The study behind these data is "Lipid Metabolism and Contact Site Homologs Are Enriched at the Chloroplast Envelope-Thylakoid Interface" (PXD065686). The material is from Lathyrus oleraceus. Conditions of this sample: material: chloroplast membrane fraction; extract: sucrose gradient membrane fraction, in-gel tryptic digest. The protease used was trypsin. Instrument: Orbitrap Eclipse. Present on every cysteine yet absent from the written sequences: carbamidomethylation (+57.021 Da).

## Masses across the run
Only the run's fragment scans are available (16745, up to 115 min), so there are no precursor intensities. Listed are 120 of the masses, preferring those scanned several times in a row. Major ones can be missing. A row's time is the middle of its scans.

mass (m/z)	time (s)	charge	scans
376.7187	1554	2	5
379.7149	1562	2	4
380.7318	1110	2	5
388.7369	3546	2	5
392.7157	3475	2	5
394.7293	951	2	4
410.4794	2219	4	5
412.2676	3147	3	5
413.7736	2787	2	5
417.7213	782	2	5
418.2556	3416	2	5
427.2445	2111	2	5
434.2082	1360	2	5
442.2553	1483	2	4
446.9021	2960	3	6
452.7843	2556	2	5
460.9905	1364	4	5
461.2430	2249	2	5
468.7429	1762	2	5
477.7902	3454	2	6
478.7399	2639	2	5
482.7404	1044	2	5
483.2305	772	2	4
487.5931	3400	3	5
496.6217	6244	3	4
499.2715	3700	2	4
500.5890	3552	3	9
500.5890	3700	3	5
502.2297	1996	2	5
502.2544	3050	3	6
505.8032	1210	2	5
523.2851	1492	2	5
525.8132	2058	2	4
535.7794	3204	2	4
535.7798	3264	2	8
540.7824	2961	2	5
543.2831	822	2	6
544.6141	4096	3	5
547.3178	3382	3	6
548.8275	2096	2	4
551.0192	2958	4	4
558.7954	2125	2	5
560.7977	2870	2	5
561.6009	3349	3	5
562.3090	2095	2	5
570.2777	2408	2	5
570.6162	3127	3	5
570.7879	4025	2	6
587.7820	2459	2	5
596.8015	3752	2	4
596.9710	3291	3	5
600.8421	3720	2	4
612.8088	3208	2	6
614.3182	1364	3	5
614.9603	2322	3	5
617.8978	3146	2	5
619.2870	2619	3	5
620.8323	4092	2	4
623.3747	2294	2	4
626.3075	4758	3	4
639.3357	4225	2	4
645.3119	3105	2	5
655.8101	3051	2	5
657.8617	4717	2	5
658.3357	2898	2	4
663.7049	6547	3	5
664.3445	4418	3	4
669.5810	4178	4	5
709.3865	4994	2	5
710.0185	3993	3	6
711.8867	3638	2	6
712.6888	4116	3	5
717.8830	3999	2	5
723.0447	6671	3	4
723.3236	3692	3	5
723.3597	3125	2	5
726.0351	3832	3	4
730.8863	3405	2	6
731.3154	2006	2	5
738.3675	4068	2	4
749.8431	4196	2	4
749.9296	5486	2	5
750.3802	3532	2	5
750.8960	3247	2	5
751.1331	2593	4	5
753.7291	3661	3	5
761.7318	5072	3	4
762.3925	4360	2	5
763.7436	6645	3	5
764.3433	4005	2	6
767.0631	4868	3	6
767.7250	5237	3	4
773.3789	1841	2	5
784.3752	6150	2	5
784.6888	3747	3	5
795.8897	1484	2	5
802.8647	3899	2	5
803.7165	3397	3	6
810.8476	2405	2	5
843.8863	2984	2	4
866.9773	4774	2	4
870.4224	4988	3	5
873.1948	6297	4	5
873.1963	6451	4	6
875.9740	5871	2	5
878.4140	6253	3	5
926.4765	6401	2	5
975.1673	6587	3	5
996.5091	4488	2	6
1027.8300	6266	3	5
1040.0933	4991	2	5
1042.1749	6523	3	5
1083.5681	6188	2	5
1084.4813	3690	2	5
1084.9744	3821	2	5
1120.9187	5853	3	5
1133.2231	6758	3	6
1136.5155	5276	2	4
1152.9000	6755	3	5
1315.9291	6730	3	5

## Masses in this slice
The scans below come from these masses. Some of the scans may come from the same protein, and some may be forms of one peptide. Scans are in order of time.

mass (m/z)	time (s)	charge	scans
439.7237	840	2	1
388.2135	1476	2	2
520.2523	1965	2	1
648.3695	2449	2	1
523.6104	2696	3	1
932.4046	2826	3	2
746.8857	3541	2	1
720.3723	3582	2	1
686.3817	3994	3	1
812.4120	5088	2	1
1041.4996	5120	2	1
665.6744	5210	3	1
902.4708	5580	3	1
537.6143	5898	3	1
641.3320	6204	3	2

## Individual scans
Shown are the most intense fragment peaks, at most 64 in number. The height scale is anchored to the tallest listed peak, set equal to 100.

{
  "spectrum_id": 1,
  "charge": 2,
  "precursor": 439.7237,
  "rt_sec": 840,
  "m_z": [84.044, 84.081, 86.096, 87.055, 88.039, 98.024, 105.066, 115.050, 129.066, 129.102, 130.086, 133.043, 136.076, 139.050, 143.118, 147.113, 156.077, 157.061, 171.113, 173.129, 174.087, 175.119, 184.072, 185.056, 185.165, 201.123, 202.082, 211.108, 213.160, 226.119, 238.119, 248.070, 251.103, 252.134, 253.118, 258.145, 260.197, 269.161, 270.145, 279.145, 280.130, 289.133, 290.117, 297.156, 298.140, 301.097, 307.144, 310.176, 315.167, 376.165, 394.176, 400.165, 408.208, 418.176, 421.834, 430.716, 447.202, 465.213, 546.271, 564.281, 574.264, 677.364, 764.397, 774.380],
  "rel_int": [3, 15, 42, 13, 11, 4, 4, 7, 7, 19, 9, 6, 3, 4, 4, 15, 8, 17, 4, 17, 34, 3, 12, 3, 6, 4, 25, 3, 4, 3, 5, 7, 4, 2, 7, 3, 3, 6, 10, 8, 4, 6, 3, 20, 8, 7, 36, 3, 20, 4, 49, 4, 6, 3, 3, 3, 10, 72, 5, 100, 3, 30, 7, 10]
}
Fragment matches: 564.281 y5+, 465.213 y4+, 394.176 y3+, 86.096 imm L/I, 307.144 y2+, 174.087 a2+, 677.364 y6+, 202.082 b2+, 315.167 b3+, 297.156 b3-H2O+, 129.102 y1-H2O+, 173.129 internal-SI-CO, 147.113 y1+, 84.081 imm K-NH3, 87.055 a1+, 184.072 b2-H2O+, 447.202 y4-H2O+, 130.086 y1-NH3+, 298.140 b3-NH3+, 248.070 internal-SC, 764.397 y7+, 185.165 internal-IV-CO, 289.133 y2-H2O+, 133.043 imm C(cam), 546.271 y5-H2O+, 171.113 internal-VA, 376.165 y3-H2O+, 143.118 internal-VA-CO, 201.123 internal-SI, 213.160 internal-IV, 290.117 y2-NH3+, 258.145 internal-VAS, 418.176 internal-VASC, 430.716 precursor-H2O++, 185.056 b2-NH3+
Proposed peptides: {"NSIVASCK": 0.99}
Source protein: Protein CHAPERONE-LIKE PROTEIN OF POR1, chloroplastic (KIW84_066254, A0A9D4WH93)

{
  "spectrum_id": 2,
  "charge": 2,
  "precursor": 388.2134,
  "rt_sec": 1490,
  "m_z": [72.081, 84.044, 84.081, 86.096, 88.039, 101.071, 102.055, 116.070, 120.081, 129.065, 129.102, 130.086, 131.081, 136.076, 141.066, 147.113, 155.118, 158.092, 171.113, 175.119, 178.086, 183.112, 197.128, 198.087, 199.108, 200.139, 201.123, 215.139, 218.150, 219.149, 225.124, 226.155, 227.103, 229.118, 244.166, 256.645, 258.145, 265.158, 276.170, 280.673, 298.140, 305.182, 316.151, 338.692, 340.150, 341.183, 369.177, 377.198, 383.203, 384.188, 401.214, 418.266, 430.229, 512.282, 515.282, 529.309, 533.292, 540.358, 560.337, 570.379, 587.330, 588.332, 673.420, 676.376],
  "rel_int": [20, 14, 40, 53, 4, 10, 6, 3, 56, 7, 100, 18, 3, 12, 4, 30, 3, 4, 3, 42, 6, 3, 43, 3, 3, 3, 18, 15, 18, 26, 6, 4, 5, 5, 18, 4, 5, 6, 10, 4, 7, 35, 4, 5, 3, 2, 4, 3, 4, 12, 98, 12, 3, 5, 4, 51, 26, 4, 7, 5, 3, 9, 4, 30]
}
Fragment matches: 129.102 y1-H2O+, 86.096 imm L/I, 84.081 imm K-NH3, 305.182 y3+, 147.113 y1+, 533.292 y5+, 218.150 y2+, 130.086 y1-NH3+, 201.123 y2-NH3+, 215.139 a2+, 84.044 imm E-H2O, 418.266 y4+, 298.140 internal-DLS-H2O, 102.055 a1+, 225.124 b2-H2O+, 258.145 y5-H2O++, 316.151 internal-DLS, 515.282 y5-H2O+, 88.039 imm D, 200.139 y2-H2O+, 340.150 b3-H2O+
Proposed peptides: {"ELDLSAK": 0.98}
Source protein: Tetratricopeptide repeat domain-containing protein pyg7 (KIW84_065046, A0A9D5A6Y0)

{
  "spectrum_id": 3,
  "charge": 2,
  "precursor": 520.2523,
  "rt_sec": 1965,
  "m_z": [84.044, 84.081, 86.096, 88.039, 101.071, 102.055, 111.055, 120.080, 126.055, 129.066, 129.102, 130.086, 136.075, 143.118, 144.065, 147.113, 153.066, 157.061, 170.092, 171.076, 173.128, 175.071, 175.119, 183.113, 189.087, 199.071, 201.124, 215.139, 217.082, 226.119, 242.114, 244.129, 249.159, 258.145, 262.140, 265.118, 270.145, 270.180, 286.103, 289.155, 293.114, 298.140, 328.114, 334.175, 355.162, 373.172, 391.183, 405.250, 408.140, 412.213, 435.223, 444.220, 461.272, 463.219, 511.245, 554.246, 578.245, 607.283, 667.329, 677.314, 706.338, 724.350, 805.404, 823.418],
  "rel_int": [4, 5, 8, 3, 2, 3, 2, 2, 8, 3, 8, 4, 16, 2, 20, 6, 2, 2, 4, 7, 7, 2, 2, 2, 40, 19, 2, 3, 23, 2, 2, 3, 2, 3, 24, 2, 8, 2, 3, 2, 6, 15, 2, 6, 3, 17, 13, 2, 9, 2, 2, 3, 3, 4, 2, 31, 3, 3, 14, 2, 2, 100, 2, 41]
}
Fragment matches: 724.350 y6+, 823.418 y7+, 189.087 a2+, 554.246 y4+, 262.140 y2+, 217.082 b2+, 199.071 b2-H2O+, 373.172 b4+, 136.075 imm Y, 298.140 b3-H2O+, 667.329 y5+, 391.183 y3+, 408.140 internal-YED, 129.102 y1-H2O+, 86.096 imm L/I, 173.128 internal-TV-CO, 147.113 y1+, 334.175 internal-GLY, 293.114 internal-YE, 84.081 imm K-NH3, 130.086 y1-NH3+, 84.044 imm E-H2O, 463.219 internal-GLYE, 258.145 internal-TVG, 88.039 a1+, 102.055 imm E, 244.129 y2-H2O+, 355.162 b4-H2O+, 270.180 internal-VGL, 201.124 internal-TV, 265.118 internal-YE-CO, 805.404 y7-H2O+, 183.113 internal-TV-H2O, 412.213 y7++, 511.245 precursor-H2O++, 706.338 y6-H2O+
Proposed peptides: {"DTVGLYEDK": 0.99}
Source protein: Rhodanese domain-containing protein (KIW84_052980, A0A9D4WRC5)

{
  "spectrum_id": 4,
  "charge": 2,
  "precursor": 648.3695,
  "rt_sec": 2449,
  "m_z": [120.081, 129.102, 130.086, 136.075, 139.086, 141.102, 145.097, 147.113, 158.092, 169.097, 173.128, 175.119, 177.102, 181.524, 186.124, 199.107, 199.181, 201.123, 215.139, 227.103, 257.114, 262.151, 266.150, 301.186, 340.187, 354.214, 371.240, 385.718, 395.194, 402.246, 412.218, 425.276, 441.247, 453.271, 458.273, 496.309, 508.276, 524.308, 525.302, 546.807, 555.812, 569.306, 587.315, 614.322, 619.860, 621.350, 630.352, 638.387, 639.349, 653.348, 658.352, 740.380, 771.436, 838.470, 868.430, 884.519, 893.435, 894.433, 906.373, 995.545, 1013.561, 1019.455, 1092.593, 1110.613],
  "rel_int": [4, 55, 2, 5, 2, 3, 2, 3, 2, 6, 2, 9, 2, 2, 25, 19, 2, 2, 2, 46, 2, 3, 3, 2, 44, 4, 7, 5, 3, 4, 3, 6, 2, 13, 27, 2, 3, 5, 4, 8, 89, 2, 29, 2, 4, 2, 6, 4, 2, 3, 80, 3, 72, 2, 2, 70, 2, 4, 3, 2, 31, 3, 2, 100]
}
Fragment matches: 1110.613 y10+, 555.812 y10++, 658.352 y6+, 771.436 y7+, 884.519 y8+, 227.103 internal-PE, 340.187 internal-PEL, 1013.561 y9+, 587.315 y5+, 458.273 y4+, 186.124 b2+, 199.107 internal-PE-CO, 453.271 internal-PELL, 175.119 y1+, 546.807 y10-H2O++, 371.240 y3+, 169.097 b2-NH3+, 524.308 internal-PELLA, 525.302 b5+, 619.860 y11++, 354.214 y3-NH3+, 638.387 b6+, 653.348 internal-PELLAE, 508.276 b5-NH3+, 412.218 b4+, 395.194 b4-NH3+, 266.150 b3-NH3+, 995.545 y9-H2O+, 158.092 y1-NH3+, 838.470 b8+, 441.247 y4-NH3+, 569.306 y5-H2O+
Proposed peptides: {"GKPELLAESPVR": 0.99}
Source protein: signal-recognition-particle GTPase (KIW84_031312, A0A9D4XQV9)

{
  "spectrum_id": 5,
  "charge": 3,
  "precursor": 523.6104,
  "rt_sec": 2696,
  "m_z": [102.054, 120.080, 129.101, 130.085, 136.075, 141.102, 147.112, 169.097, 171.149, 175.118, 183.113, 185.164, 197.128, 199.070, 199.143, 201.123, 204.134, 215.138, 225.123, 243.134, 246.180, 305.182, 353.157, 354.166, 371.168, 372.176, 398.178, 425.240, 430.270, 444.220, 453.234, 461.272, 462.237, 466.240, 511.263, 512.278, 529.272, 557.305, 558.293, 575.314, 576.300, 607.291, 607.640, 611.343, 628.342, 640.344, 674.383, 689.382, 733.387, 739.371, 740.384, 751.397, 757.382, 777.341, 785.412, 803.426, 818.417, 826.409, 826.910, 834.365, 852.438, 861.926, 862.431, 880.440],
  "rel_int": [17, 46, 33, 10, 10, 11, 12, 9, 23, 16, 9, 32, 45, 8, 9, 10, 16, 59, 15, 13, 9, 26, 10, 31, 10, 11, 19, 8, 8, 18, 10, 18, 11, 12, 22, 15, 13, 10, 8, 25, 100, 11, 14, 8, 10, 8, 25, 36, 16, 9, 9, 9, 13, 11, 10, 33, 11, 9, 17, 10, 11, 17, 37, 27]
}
Fragment matches: 576.300 y6+, 120.080 imm F, 862.431 b8-H2O+, 689.382 y7+, 129.101 y1-H2O+, 880.440 b8+, 305.182 y3+, 461.272 y5+, 102.054 imm E, 204.134 y2+, 733.387 b7-H2O+, 147.112 y1+, 818.417 y8+, 130.085 y1-NH3+, 453.234 y9++, 751.397 b7+, 558.293 y6-H2O+, 430.270 b4+
Proposed peptides: {"KITSFSSEIN(+0.98)GVTGK": 0.95}
Source protein: Rhodanese domain-containing protein (KIW84_052980, A0A9D4WRC5)

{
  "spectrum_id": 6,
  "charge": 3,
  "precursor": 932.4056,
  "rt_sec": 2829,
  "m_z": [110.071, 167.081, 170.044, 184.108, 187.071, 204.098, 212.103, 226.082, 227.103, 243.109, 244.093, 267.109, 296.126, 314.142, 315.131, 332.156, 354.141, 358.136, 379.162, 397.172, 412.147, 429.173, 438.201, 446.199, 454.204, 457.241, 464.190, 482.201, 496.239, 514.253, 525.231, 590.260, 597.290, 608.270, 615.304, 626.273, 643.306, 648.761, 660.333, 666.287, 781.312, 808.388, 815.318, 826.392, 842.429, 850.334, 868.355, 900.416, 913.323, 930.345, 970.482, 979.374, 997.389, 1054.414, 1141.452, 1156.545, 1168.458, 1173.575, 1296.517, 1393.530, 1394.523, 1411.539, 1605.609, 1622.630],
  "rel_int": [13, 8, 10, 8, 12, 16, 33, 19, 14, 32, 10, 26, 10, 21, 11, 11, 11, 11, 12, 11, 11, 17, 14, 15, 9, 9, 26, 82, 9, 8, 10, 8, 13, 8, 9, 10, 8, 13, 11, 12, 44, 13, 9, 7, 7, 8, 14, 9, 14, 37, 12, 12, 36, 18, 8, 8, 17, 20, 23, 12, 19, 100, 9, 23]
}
Fragment matches: 1411.539 b13+, 482.201 b4+, 781.312 b7+, 997.389 b9+, 212.103 internal-PN, 243.109 internal-NQ, 464.190 b4-H2O+, 267.109 b2+, 1622.630 b15+, 1296.517 b12+, 1173.575 y11+, 1394.523 b13-NH3+, 1054.414 b10+, 1168.458 b11+, 429.173 y4-NH3+, 204.098 y2+, 446.199 y4+, 227.103 internal-PE, 438.201 internal-PNPE, 868.355 b8+, 110.071 imm H, 648.761 b12++, 1393.530 b13-H2O+, 187.071 y2-NH3+, 666.287 b6+, 979.374 b9-H2O+, 358.136 internal-NQD, 354.141 b3+, 660.333 y6+, 315.131 y3-NH3+, 332.156 y3+, 525.231 internal-PNPES, 244.093 internal-QD, 457.241 internal-TLNQ, 1605.609 b15-NH3+, 454.204 a4+, 615.304 internal-PESTVT, 850.334 b8-H2O+, 184.108 internal-PN-CO, 643.306 y6-NH3+, 1156.545 y11-NH3+, 514.253 internal-PESTV, 842.429 y8-H2O+
Proposed peptides: {"HESQPSDSEGNQDPNPESTVTLNQNA": 0.99}
Source protein: Rhodanese domain-containing protein (KIW84_052980, A0A9D4WRC5)

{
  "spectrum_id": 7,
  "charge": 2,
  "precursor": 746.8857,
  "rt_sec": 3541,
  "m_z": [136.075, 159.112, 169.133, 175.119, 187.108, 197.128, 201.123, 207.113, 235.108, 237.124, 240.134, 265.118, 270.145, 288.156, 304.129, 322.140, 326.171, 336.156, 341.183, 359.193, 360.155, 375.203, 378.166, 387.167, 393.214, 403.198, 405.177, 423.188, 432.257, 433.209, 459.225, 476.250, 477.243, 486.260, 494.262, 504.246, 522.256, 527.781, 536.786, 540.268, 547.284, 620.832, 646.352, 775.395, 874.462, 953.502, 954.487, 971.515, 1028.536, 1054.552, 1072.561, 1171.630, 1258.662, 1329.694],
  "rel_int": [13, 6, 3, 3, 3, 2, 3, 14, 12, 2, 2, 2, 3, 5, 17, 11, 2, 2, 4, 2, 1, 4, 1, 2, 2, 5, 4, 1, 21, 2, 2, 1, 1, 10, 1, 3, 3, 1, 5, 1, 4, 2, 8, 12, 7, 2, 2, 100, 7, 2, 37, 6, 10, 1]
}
Fragment matches: 971.515 y9+, 1072.561 y10+, 432.257 y4+, 304.129 b3-H2O+, 207.113 a2+, 136.075 imm Y, 775.395 y7+, 235.108 b2+, 322.140 b3+, 486.260 y9++, 1258.662 y12+, 646.352 y6+, 874.462 y8+, 1171.630 y11+, 159.112 internal-SV-CO, 288.156 internal-SVT, 403.198 b4-H2O+, 536.786 y10++, 547.284 y5+, 270.145 internal-SVT-H2O, 169.133 internal-PV-CO, 175.119 y1+, 522.256 b5+, 504.246 b5-H2O+, 201.123 internal-VT, 187.108 internal-SV, 326.171 internal-PVE, 359.193 internal-ASVT, 197.128 internal-PV, 620.832 y12-H2O++, 954.487 y9-NH3+, 953.502 y9-H2O+, 1054.552 y10-H2O+, 527.781 y10-H2O++, 1329.694 y13+, 494.262 a5+, 540.268 internal-PVEVD
Proposed peptides: {"YASVTPVEVDGSIR": 0.99}
Source protein: Rhodanese domain-containing protein (KIW84_052980, A0A9D4WRC5)

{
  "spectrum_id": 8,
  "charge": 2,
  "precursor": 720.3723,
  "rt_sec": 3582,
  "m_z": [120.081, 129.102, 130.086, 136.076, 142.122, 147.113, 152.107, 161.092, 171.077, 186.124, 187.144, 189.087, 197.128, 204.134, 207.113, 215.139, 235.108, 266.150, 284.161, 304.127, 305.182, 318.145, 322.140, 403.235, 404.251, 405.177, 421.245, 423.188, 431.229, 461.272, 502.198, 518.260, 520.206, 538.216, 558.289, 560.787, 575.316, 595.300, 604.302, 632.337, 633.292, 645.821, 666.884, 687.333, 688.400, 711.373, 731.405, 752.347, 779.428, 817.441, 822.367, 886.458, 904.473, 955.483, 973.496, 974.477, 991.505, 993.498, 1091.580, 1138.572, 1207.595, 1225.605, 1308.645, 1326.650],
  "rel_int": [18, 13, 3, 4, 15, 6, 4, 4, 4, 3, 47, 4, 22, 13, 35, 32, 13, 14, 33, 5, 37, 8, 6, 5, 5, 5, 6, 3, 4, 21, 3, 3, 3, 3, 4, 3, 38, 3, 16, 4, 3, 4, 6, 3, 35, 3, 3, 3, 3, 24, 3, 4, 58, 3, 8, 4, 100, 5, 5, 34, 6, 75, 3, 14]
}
Compared with scan 5, the neutral mass is about 129.08 Da lighter. Shared peaks include that scan's y1+, y2+, y3+ and y5+.
Fragment matches: 991.505 y10+, 1225.605 y12+, 904.473 y9+, 187.144 a2+, 575.316 y6+, 305.182 y3+, 207.113 internal-SF-CO, 688.400 y7+, 1138.572 y11+, 284.161 b3-H2O+, 215.139 b2+, 817.441 y8+, 197.128 b2-H2O+, 461.272 y5+, 120.081 imm F, 604.302 y12-H2O++, 1326.650 y13+, 235.108 internal-SF, 129.102 y1-H2O+, 204.134 y2+, 973.496 y10-H2O+, 1207.595 y12-H2O+, 147.113 y1+, 322.140 internal-SFS, 404.251 y4+, 304.127 internal-SFS-H2O, 431.229 b4-H2O+, 886.458 y9-H2O+, 558.289 y6-NH3+, 171.077 internal-TS-H2O, 189.087 internal-TS, 161.092 internal-TS-CO, 974.477 y10-NH3+, 560.787 y11-H2O++, 423.188 internal-TSFS, 1308.645 y13-H2O+, 518.260 b5-H2O+, 186.124 y2-H2O+, 130.086 y1-NH3+, 711.373 precursor-H2O++, 752.347 b7+
Proposed peptides: {"ITSFSSEINGVTGK": 0.99}
Source protein: Rhodanese domain-containing protein (KIW84_052980, A0A9D4WRC5)

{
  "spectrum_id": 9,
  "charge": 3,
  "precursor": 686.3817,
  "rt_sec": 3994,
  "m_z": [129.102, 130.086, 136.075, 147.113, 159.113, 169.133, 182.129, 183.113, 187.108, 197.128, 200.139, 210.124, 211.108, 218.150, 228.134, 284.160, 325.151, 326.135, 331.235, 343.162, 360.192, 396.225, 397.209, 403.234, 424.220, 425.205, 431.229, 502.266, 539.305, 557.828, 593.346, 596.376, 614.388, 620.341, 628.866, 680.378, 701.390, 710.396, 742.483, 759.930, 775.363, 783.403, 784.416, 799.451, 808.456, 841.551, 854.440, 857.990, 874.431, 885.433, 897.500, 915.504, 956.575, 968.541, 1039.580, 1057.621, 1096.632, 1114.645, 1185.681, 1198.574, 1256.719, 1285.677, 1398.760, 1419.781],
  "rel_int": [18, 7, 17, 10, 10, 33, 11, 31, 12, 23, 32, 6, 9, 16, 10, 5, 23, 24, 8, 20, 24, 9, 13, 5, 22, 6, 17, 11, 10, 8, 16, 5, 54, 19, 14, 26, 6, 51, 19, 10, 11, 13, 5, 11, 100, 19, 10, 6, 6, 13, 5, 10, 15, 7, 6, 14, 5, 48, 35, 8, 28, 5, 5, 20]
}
Fragment matches: 808.456 y16++, 614.388 y6+, 710.396 y14++, 1114.645 y11+, 1185.681 y12+, 169.133 internal-VP-CO, 200.139 a2+, 1256.719 y13+, 680.378 precursor-H2O+++, 326.135 b3-NH3+, 360.192 internal-PVY, 325.151 b3-H2O+, 197.128 internal-VP, 424.220 b4-H2O+, 1419.781 y14+, 343.162 b3+, 841.551 y8+, 620.341 b6-H2O+, 742.483 y7+, 129.102 y1-H2O+, 431.229 internal-PVYA, 136.075 imm Y, 218.150 y2+, 593.346 y12++, 956.575 y9+, 1057.621 y10+, 628.866 y13++, 783.403 b7-H2O+, 187.108 internal-SV, 799.451 y16-H2O++, 502.266 internal-PVYAA, 159.113 internal-SV-CO, 147.113 y1+, 759.930 y15++, 854.440 b8-H2O+, 228.134 b2+, 915.504 y18++, 211.108 b2-NH3+, 557.828 y11++, 1198.574 b12-H2O+, 331.235 y3+, 130.086 y1-NH3+, 701.390 y14-H2O++, 210.124 b2-H2O+, 425.205 b4-NH3+, 857.990 y17++, 284.160 internal-PSV, 596.376 y6-H2O+, 1096.632 y11-H2O+
Proposed peptides: {"QVDVPVYAAGTDVKPSVIAK": 0.99}
Source protein: signal-recognition-particle GTPase (KIW84_031312, A0A9D4XQV9)

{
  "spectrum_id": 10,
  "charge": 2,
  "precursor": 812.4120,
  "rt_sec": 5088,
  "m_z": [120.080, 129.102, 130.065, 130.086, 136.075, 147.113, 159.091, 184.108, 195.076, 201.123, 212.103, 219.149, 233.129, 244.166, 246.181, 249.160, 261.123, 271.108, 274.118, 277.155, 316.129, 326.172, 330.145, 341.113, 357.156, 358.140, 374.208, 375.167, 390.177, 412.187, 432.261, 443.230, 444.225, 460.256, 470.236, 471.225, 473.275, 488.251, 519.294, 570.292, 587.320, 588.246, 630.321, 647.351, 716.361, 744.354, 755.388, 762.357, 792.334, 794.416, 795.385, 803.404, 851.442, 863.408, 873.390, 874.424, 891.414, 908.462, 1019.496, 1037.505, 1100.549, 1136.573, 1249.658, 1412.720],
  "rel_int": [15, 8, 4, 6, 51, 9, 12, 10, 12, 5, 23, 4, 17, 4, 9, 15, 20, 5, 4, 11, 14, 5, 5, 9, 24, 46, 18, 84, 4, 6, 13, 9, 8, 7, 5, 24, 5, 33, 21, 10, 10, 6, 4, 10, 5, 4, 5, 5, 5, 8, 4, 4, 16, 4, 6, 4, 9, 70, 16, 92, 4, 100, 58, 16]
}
Fragment matches: 1136.573 y10+, 1037.505 y9+, 375.167 b3+, 908.462 y8+, 1249.658 y11+, 136.075 imm Y, 358.140 b3-NH3+, 488.251 b4+, 471.225 b4-NH3+, 357.156 b3-H2O+, 212.103 b2+, 519.294 y4+, 261.123 internal-PY, 374.208 internal-PYL, 233.129 internal-PY-CO, 1019.496 y9-H2O+, 851.442 y7+, 1412.720 y12+, 249.160 internal-YL-CO, 120.080 imm F, 432.261 y3+, 195.076 b2-NH3+, 159.091 imm W, 277.155 internal-YL, 570.292 b5-NH3+, 184.108 a2+, 647.351 y5+, 587.320 b5+, 147.113 y1+, 246.181 y2+, 794.416 y6+, 129.102 y1-H2O+, 460.256 a4+, 130.086 y1-NH3+, 473.275 internal-PYLV, 470.236 b4-H2O+, 716.361 b6+, 755.388 y13++, 630.321 y5-NH3+, 390.177 internal-GGFQ, 803.404 precursor-H2O++, 274.118 internal-SW
Proposed peptides: {"NPYLVEGGFQSWVK": 0.99}
Source protein: Rhodanese domain-containing protein (KIW84_052980, A0A9D4WRC5)

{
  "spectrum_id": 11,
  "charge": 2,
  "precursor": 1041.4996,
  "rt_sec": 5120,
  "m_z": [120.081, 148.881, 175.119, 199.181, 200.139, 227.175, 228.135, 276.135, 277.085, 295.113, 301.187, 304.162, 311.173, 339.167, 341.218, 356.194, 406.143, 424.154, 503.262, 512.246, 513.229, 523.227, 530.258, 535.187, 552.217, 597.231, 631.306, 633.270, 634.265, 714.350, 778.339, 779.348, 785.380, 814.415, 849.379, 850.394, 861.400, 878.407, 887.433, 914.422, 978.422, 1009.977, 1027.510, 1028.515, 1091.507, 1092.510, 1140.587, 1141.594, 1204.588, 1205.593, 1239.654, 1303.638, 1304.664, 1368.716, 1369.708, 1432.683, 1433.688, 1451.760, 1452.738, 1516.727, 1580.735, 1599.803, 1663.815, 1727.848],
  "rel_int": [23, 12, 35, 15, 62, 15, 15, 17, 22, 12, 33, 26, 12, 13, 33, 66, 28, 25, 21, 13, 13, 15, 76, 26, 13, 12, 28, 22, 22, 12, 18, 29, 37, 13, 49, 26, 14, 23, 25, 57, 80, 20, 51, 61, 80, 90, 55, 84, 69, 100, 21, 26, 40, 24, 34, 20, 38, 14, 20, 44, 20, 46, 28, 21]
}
Fragment matches: 1205.593 y10+ 13C, 1092.510 y9+ 13C, 1091.507 y9+, 978.422 y8+, 530.258 y4+, 1204.588 y10+, 356.194 b3+, 200.139 a2+, 1028.515 y9-CH4SO+ 13C, 914.422 y8-CH4SO+, 1140.587 y10-CH4SO+, 1027.510 y9-CH4SO+, 849.379 y7+, 1304.664 b11+, 1433.688 b12-H2O+, 785.380 y7-CH4SO+, 175.119 y1+, 779.348 b6+, 406.143 internal-FM(+15.99)E-H2O, 631.306 y5+, 304.162 y2+, 424.154 internal-FM(+15.99)E, 878.407 b7+, 120.081 imm F, 277.085 internal-M(+15.99)E, 633.270 b5-NH3+, 1239.654 y11-CH4SO+, 503.262 b4+, 778.339 y6+, 276.135 internal-QF, 227.175 internal-II, 199.181 internal-II-CO, 523.227 internal-FM(+15.99)EV, 228.135 b2+, 339.167 b3-NH3+, 814.415 b7-CH4SO+, 512.246 y4-H2O+, 513.229 y4-NH3+, 552.217 internal-QFM(+15.99)E, 295.113 internal-FM(+15.99)
Proposed peptides: {"NLQFM(+15.99)EVIIEAM(+15.99)TPEER": 0.99}
Source protein: signal-recognition-particle GTPase (KIW84_031312, A0A9D4XQV9)

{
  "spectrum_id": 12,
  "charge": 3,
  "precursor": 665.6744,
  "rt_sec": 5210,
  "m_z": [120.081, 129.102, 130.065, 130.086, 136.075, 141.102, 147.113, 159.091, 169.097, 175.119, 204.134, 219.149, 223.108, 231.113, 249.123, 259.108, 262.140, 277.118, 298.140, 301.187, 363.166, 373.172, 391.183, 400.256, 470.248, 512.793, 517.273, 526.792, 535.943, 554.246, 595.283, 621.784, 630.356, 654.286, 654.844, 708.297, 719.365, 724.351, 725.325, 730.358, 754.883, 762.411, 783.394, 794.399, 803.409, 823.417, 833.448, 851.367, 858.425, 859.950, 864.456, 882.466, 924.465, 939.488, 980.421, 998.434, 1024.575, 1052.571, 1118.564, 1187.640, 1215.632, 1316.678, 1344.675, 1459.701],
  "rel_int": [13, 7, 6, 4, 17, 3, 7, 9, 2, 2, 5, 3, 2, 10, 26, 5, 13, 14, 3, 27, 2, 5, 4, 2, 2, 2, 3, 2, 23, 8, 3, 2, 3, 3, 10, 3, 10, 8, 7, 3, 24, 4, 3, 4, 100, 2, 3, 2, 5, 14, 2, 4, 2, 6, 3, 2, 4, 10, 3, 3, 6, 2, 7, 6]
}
Relative to scan 3, the neutral mass is about 955.51 Da heavier. Shared peaks include that scan's y1+, y2+, y3+, y4+, y6+ and y7+.
Fragment matches: 803.409 y14++, 249.123 a2+, 754.883 y13++, 535.943 y14+++, 136.075 imm Y, 859.950 y15++, 277.118 b2+, 120.081 imm F, 262.140 y2+, 719.365 y12++, 654.844 y11++, 724.351 y6+, 554.246 y4+, 147.113 y1+, 129.102 y1-H2O+, 939.488 b8-NH3+, 259.108 b2-H2O+, 373.172 y3-H2O+, 130.086 y1-NH3+, 391.183 y3+, 794.399 b14-NH3++, 141.102 internal-PA-CO, 298.140 internal-PAE, 823.417 y7+, 924.465 y8+, 169.097 internal-PA, 470.248 b8-NH3++
Proposed peptides: {"EFLPAEIRDTVGLYEDK": 0.99}
Source protein: Rhodanese domain-containing protein (KIW84_052980, A0A9D4WRC5)

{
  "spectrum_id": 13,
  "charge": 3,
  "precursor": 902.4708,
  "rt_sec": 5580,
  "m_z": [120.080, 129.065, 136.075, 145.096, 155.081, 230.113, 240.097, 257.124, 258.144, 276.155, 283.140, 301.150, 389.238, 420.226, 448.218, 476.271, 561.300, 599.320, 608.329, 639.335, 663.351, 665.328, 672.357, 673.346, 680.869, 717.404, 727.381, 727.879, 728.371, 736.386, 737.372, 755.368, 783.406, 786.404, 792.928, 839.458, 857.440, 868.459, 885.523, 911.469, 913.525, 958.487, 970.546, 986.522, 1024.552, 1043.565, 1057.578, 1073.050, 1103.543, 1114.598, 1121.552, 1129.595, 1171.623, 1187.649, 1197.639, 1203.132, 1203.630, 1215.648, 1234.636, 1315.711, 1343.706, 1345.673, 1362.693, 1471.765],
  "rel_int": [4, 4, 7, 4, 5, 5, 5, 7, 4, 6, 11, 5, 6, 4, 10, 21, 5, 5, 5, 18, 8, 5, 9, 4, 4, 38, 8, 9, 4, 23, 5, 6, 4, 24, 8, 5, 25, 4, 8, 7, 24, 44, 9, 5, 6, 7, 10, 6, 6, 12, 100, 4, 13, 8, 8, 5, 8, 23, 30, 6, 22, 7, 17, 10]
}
Fragment matches: 1121.552 y9+, 958.487 y8+, 717.404 b6+, 1234.636 y10+, 857.440 y7+, 786.404 y6+, 913.525 b8+, 736.386 b14++, 1215.648 b12+, 1343.706 b13+, 476.271 y4+, 639.335 y5+, 1362.693 y11+, 1114.598 b11+, 283.140 b3-H2O+, 1057.578 b10+, 1471.765 b14+, 448.218 b4+, 672.357 b13++, 970.546 b9+, 727.879 b14-NH3++, 663.351 b13-H2O++, 1203.630 y21++ 13C, 727.381 b14-H2O++, 792.928 b15++, 1197.639 b12-H2O+, 1187.649 a12+, 1345.673 y11-NH3+, 136.075 imm Y, 257.124 internal-QQ, 1073.050 y19++, 389.238 y3+, 1103.543 y9-H2O+, 1315.711 a13+, 276.155 y2+, 230.113 internal-TQ, 608.329 b12++, 737.372 y12-NH3++, 301.150 b3+, 561.300 b5+, 599.320 b12-H2O++, 155.081 b2-H2O+, 1203.132 y21++, 120.080 imm F, 258.144 y2-H2O+, 145.096 a2+, 420.226 a4+, 1129.595 y20++
Proposed peptides: {"ATQFLRPVGSGTQQIYTAFYSLEK": 0.99}
Source protein: Rhodanese domain-containing protein (KIW84_052980, A0A9D4WRC5)

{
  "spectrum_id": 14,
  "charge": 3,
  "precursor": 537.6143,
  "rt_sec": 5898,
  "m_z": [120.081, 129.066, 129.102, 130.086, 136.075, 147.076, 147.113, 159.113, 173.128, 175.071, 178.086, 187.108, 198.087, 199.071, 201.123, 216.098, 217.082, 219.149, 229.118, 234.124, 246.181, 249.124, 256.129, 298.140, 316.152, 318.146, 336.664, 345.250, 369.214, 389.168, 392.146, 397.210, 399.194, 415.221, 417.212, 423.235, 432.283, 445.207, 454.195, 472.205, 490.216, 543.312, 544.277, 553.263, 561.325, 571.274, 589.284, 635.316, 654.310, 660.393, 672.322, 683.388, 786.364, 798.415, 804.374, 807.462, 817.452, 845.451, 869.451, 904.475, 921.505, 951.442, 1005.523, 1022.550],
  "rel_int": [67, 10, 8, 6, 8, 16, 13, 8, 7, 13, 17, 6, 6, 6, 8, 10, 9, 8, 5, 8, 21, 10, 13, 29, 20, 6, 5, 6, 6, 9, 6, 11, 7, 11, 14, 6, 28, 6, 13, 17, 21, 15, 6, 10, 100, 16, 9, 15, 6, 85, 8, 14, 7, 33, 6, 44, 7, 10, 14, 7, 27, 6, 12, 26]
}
Fragment matches: 561.325 y5+, 660.393 y6+, 120.081 imm F, 807.462 y7+, 298.140 internal-VDT-H2O, 432.283 y4+, 921.505 y8+, 1022.550 y9+, 246.181 y2+, 490.216 b5+, 316.152 internal-VDT, 472.205 b5-H2O+, 571.274 b6-H2O+, 147.076 a2+, 543.312 y5-H2O+, 147.113 y1+, 256.129 b3-H2O+, 175.071 b2+, 1005.523 y9-NH3+, 415.221 internal-VDTV, 216.098 internal-TN, 389.168 b4+, 589.284 b6+, 217.082 internal-DT, 159.113 internal-SV-CO, 672.322 b7-H2O+, 129.102 y1-H2O+, 201.123 internal-TV, 904.475 y8-NH3+, 173.128 y3++, 786.364 b8-H2O+, 130.086 y1-NH3+, 199.071 internal-DT-H2O, 951.442 b9+, 187.108 internal-SV, 804.374 b8+, 345.250 y3+, 198.087 internal-TN-H2O, 229.118 internal-VE
Proposed peptides: {"SSVDTVTNFVESVVK": 0.99}
Source protein: Rhodanese domain-containing protein (KIW84_052980, A0A9D4WRC5)

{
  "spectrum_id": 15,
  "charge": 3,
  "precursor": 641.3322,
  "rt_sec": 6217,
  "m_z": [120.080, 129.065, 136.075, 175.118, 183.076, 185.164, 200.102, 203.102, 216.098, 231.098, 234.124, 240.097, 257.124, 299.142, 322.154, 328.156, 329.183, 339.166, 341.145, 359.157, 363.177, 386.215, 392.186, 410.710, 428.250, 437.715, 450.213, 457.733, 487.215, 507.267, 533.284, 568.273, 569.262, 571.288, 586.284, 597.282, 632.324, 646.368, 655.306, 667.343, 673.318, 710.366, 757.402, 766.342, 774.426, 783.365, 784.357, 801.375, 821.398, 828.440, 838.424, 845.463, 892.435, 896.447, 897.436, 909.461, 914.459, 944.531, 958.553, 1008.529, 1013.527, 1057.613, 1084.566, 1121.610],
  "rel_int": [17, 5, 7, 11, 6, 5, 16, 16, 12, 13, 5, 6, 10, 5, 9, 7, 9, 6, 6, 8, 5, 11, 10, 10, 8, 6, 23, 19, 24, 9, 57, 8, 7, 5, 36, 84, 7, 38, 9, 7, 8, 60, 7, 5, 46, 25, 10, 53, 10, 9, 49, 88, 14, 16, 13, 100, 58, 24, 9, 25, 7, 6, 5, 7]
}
Fragment matches: 909.461 y7+, 845.463 y7-CH4SO+, 597.282 y4+, 710.366 y5+, 914.459 b8+, 533.284 y4-CH4SO+, 801.375 b7+, 838.424 y6+, 774.426 y6-CH4SO+, 646.368 y5-CH4SO+, 586.284 b5+, 1008.529 y8+, 783.365 b7-H2O+, 487.215 b4+, 944.531 y8-CH4SO+, 450.213 y3+, 120.080 imm F, 203.102 a2+, 896.447 b8-H2O+, 200.102 internal-AQ, 892.435 y7-NH3+, 231.098 b2+, 897.436 b8-NH3+, 216.098 internal-SQ, 175.118 y1+, 386.215 y3-CH4SO+, 257.124 internal-QQ, 821.398 y6-NH3+, 655.306 b6-H2O+, 322.154 y2+, 329.183 internal-SQL, 568.273 b5-H2O+, 673.318 b6+, 359.157 b3+, 428.250 internal-VSQL, 1121.610 y9+, 1013.527 b9+, 569.262 b5-NH3+, 1057.613 y9-CH4SO+, 341.145 b3-H2O+, 1084.566 b10+, 299.142 y4++
Proposed peptides: {"TEQQVSQLVAQLFQM(+15.99)R": 0.99}
Source protein: signal-recognition-particle GTPase (KIW84_031312, A0A9D4XQV9)

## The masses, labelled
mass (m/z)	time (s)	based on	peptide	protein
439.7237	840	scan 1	NSIVASCK	Protein CHAPERONE-LIKE PROTEIN OF POR1, chloroplastic (A0A9D4WH93)
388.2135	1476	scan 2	ELDLSAK	Tetratricopeptide repeat domain-containing protein pyg7 (A0A9D5A6Y0)
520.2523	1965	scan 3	DTVGLYEDK	Rhodanese domain-containing protein (A0A9D4WRC5)
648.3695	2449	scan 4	GKPELLAESPVR	signal-recognition-particle GTPase (A0A9D4XQV9)
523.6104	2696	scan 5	KITSFSSEIN(+0.98)GVTGK	Rhodanese domain-containing protein (A0A9D4WRC5)
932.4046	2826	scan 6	HESQPSDSEGNQDPNPESTVTLNQNA	Rhodanese domain-containing protein (A0A9D4WRC5)
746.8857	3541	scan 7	YASVTPVEVDGSIR	Rhodanese domain-containing protein (A0A9D4WRC5)
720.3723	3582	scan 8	ITSFSSEINGVTGK	Rhodanese domain-containing protein (A0A9D4WRC5)
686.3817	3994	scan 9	QVDVPVYAAGTDVKPSVIAK	signal-recognition-particle GTPase (A0A9D4XQV9)
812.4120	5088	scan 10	NPYLVEGGFQSWVK	Rhodanese domain-containing protein (A0A9D4WRC5)
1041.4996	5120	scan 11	NLQFM(+15.99)EVIIEAM(+15.99)TPEER	signal-recognition-particle GTPase (A0A9D4XQV9)
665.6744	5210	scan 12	EFLPAEIRDTVGLYEDK	Rhodanese domain-containing protein (A0A9D4WRC5)
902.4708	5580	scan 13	ATQFLRPVGSGTQQIYTAFYSLEK	Rhodanese domain-containing protein (A0A9D4WRC5)
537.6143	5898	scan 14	SSVDTVTNFVESVVK	Rhodanese domain-containing protein (A0A9D4WRC5)
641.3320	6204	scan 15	TEQQVSQLVAQLFQM(+15.99)R	signal-recognition-particle GTPase (A0A9D4XQV9)

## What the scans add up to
- Scans 3, 5, 6, 7, 8, 10, 12, 13 and 14: 9 peptides of Rhodanese domain-containing protein (KIW84_052980, A0A9D4WRC5). These scans cover residues 168-182, 209-223, 259-299, 380-393, 447-460 and 593-618 of its 618 residues.
- Scans 4, 9, 11 and 15: 4 peptides of signal-recognition-particle GTPase (KIW84_031312, A0A9D4XQV9). These scans cover residues 224-243, 440-468 and 479-494 of its 561 residues.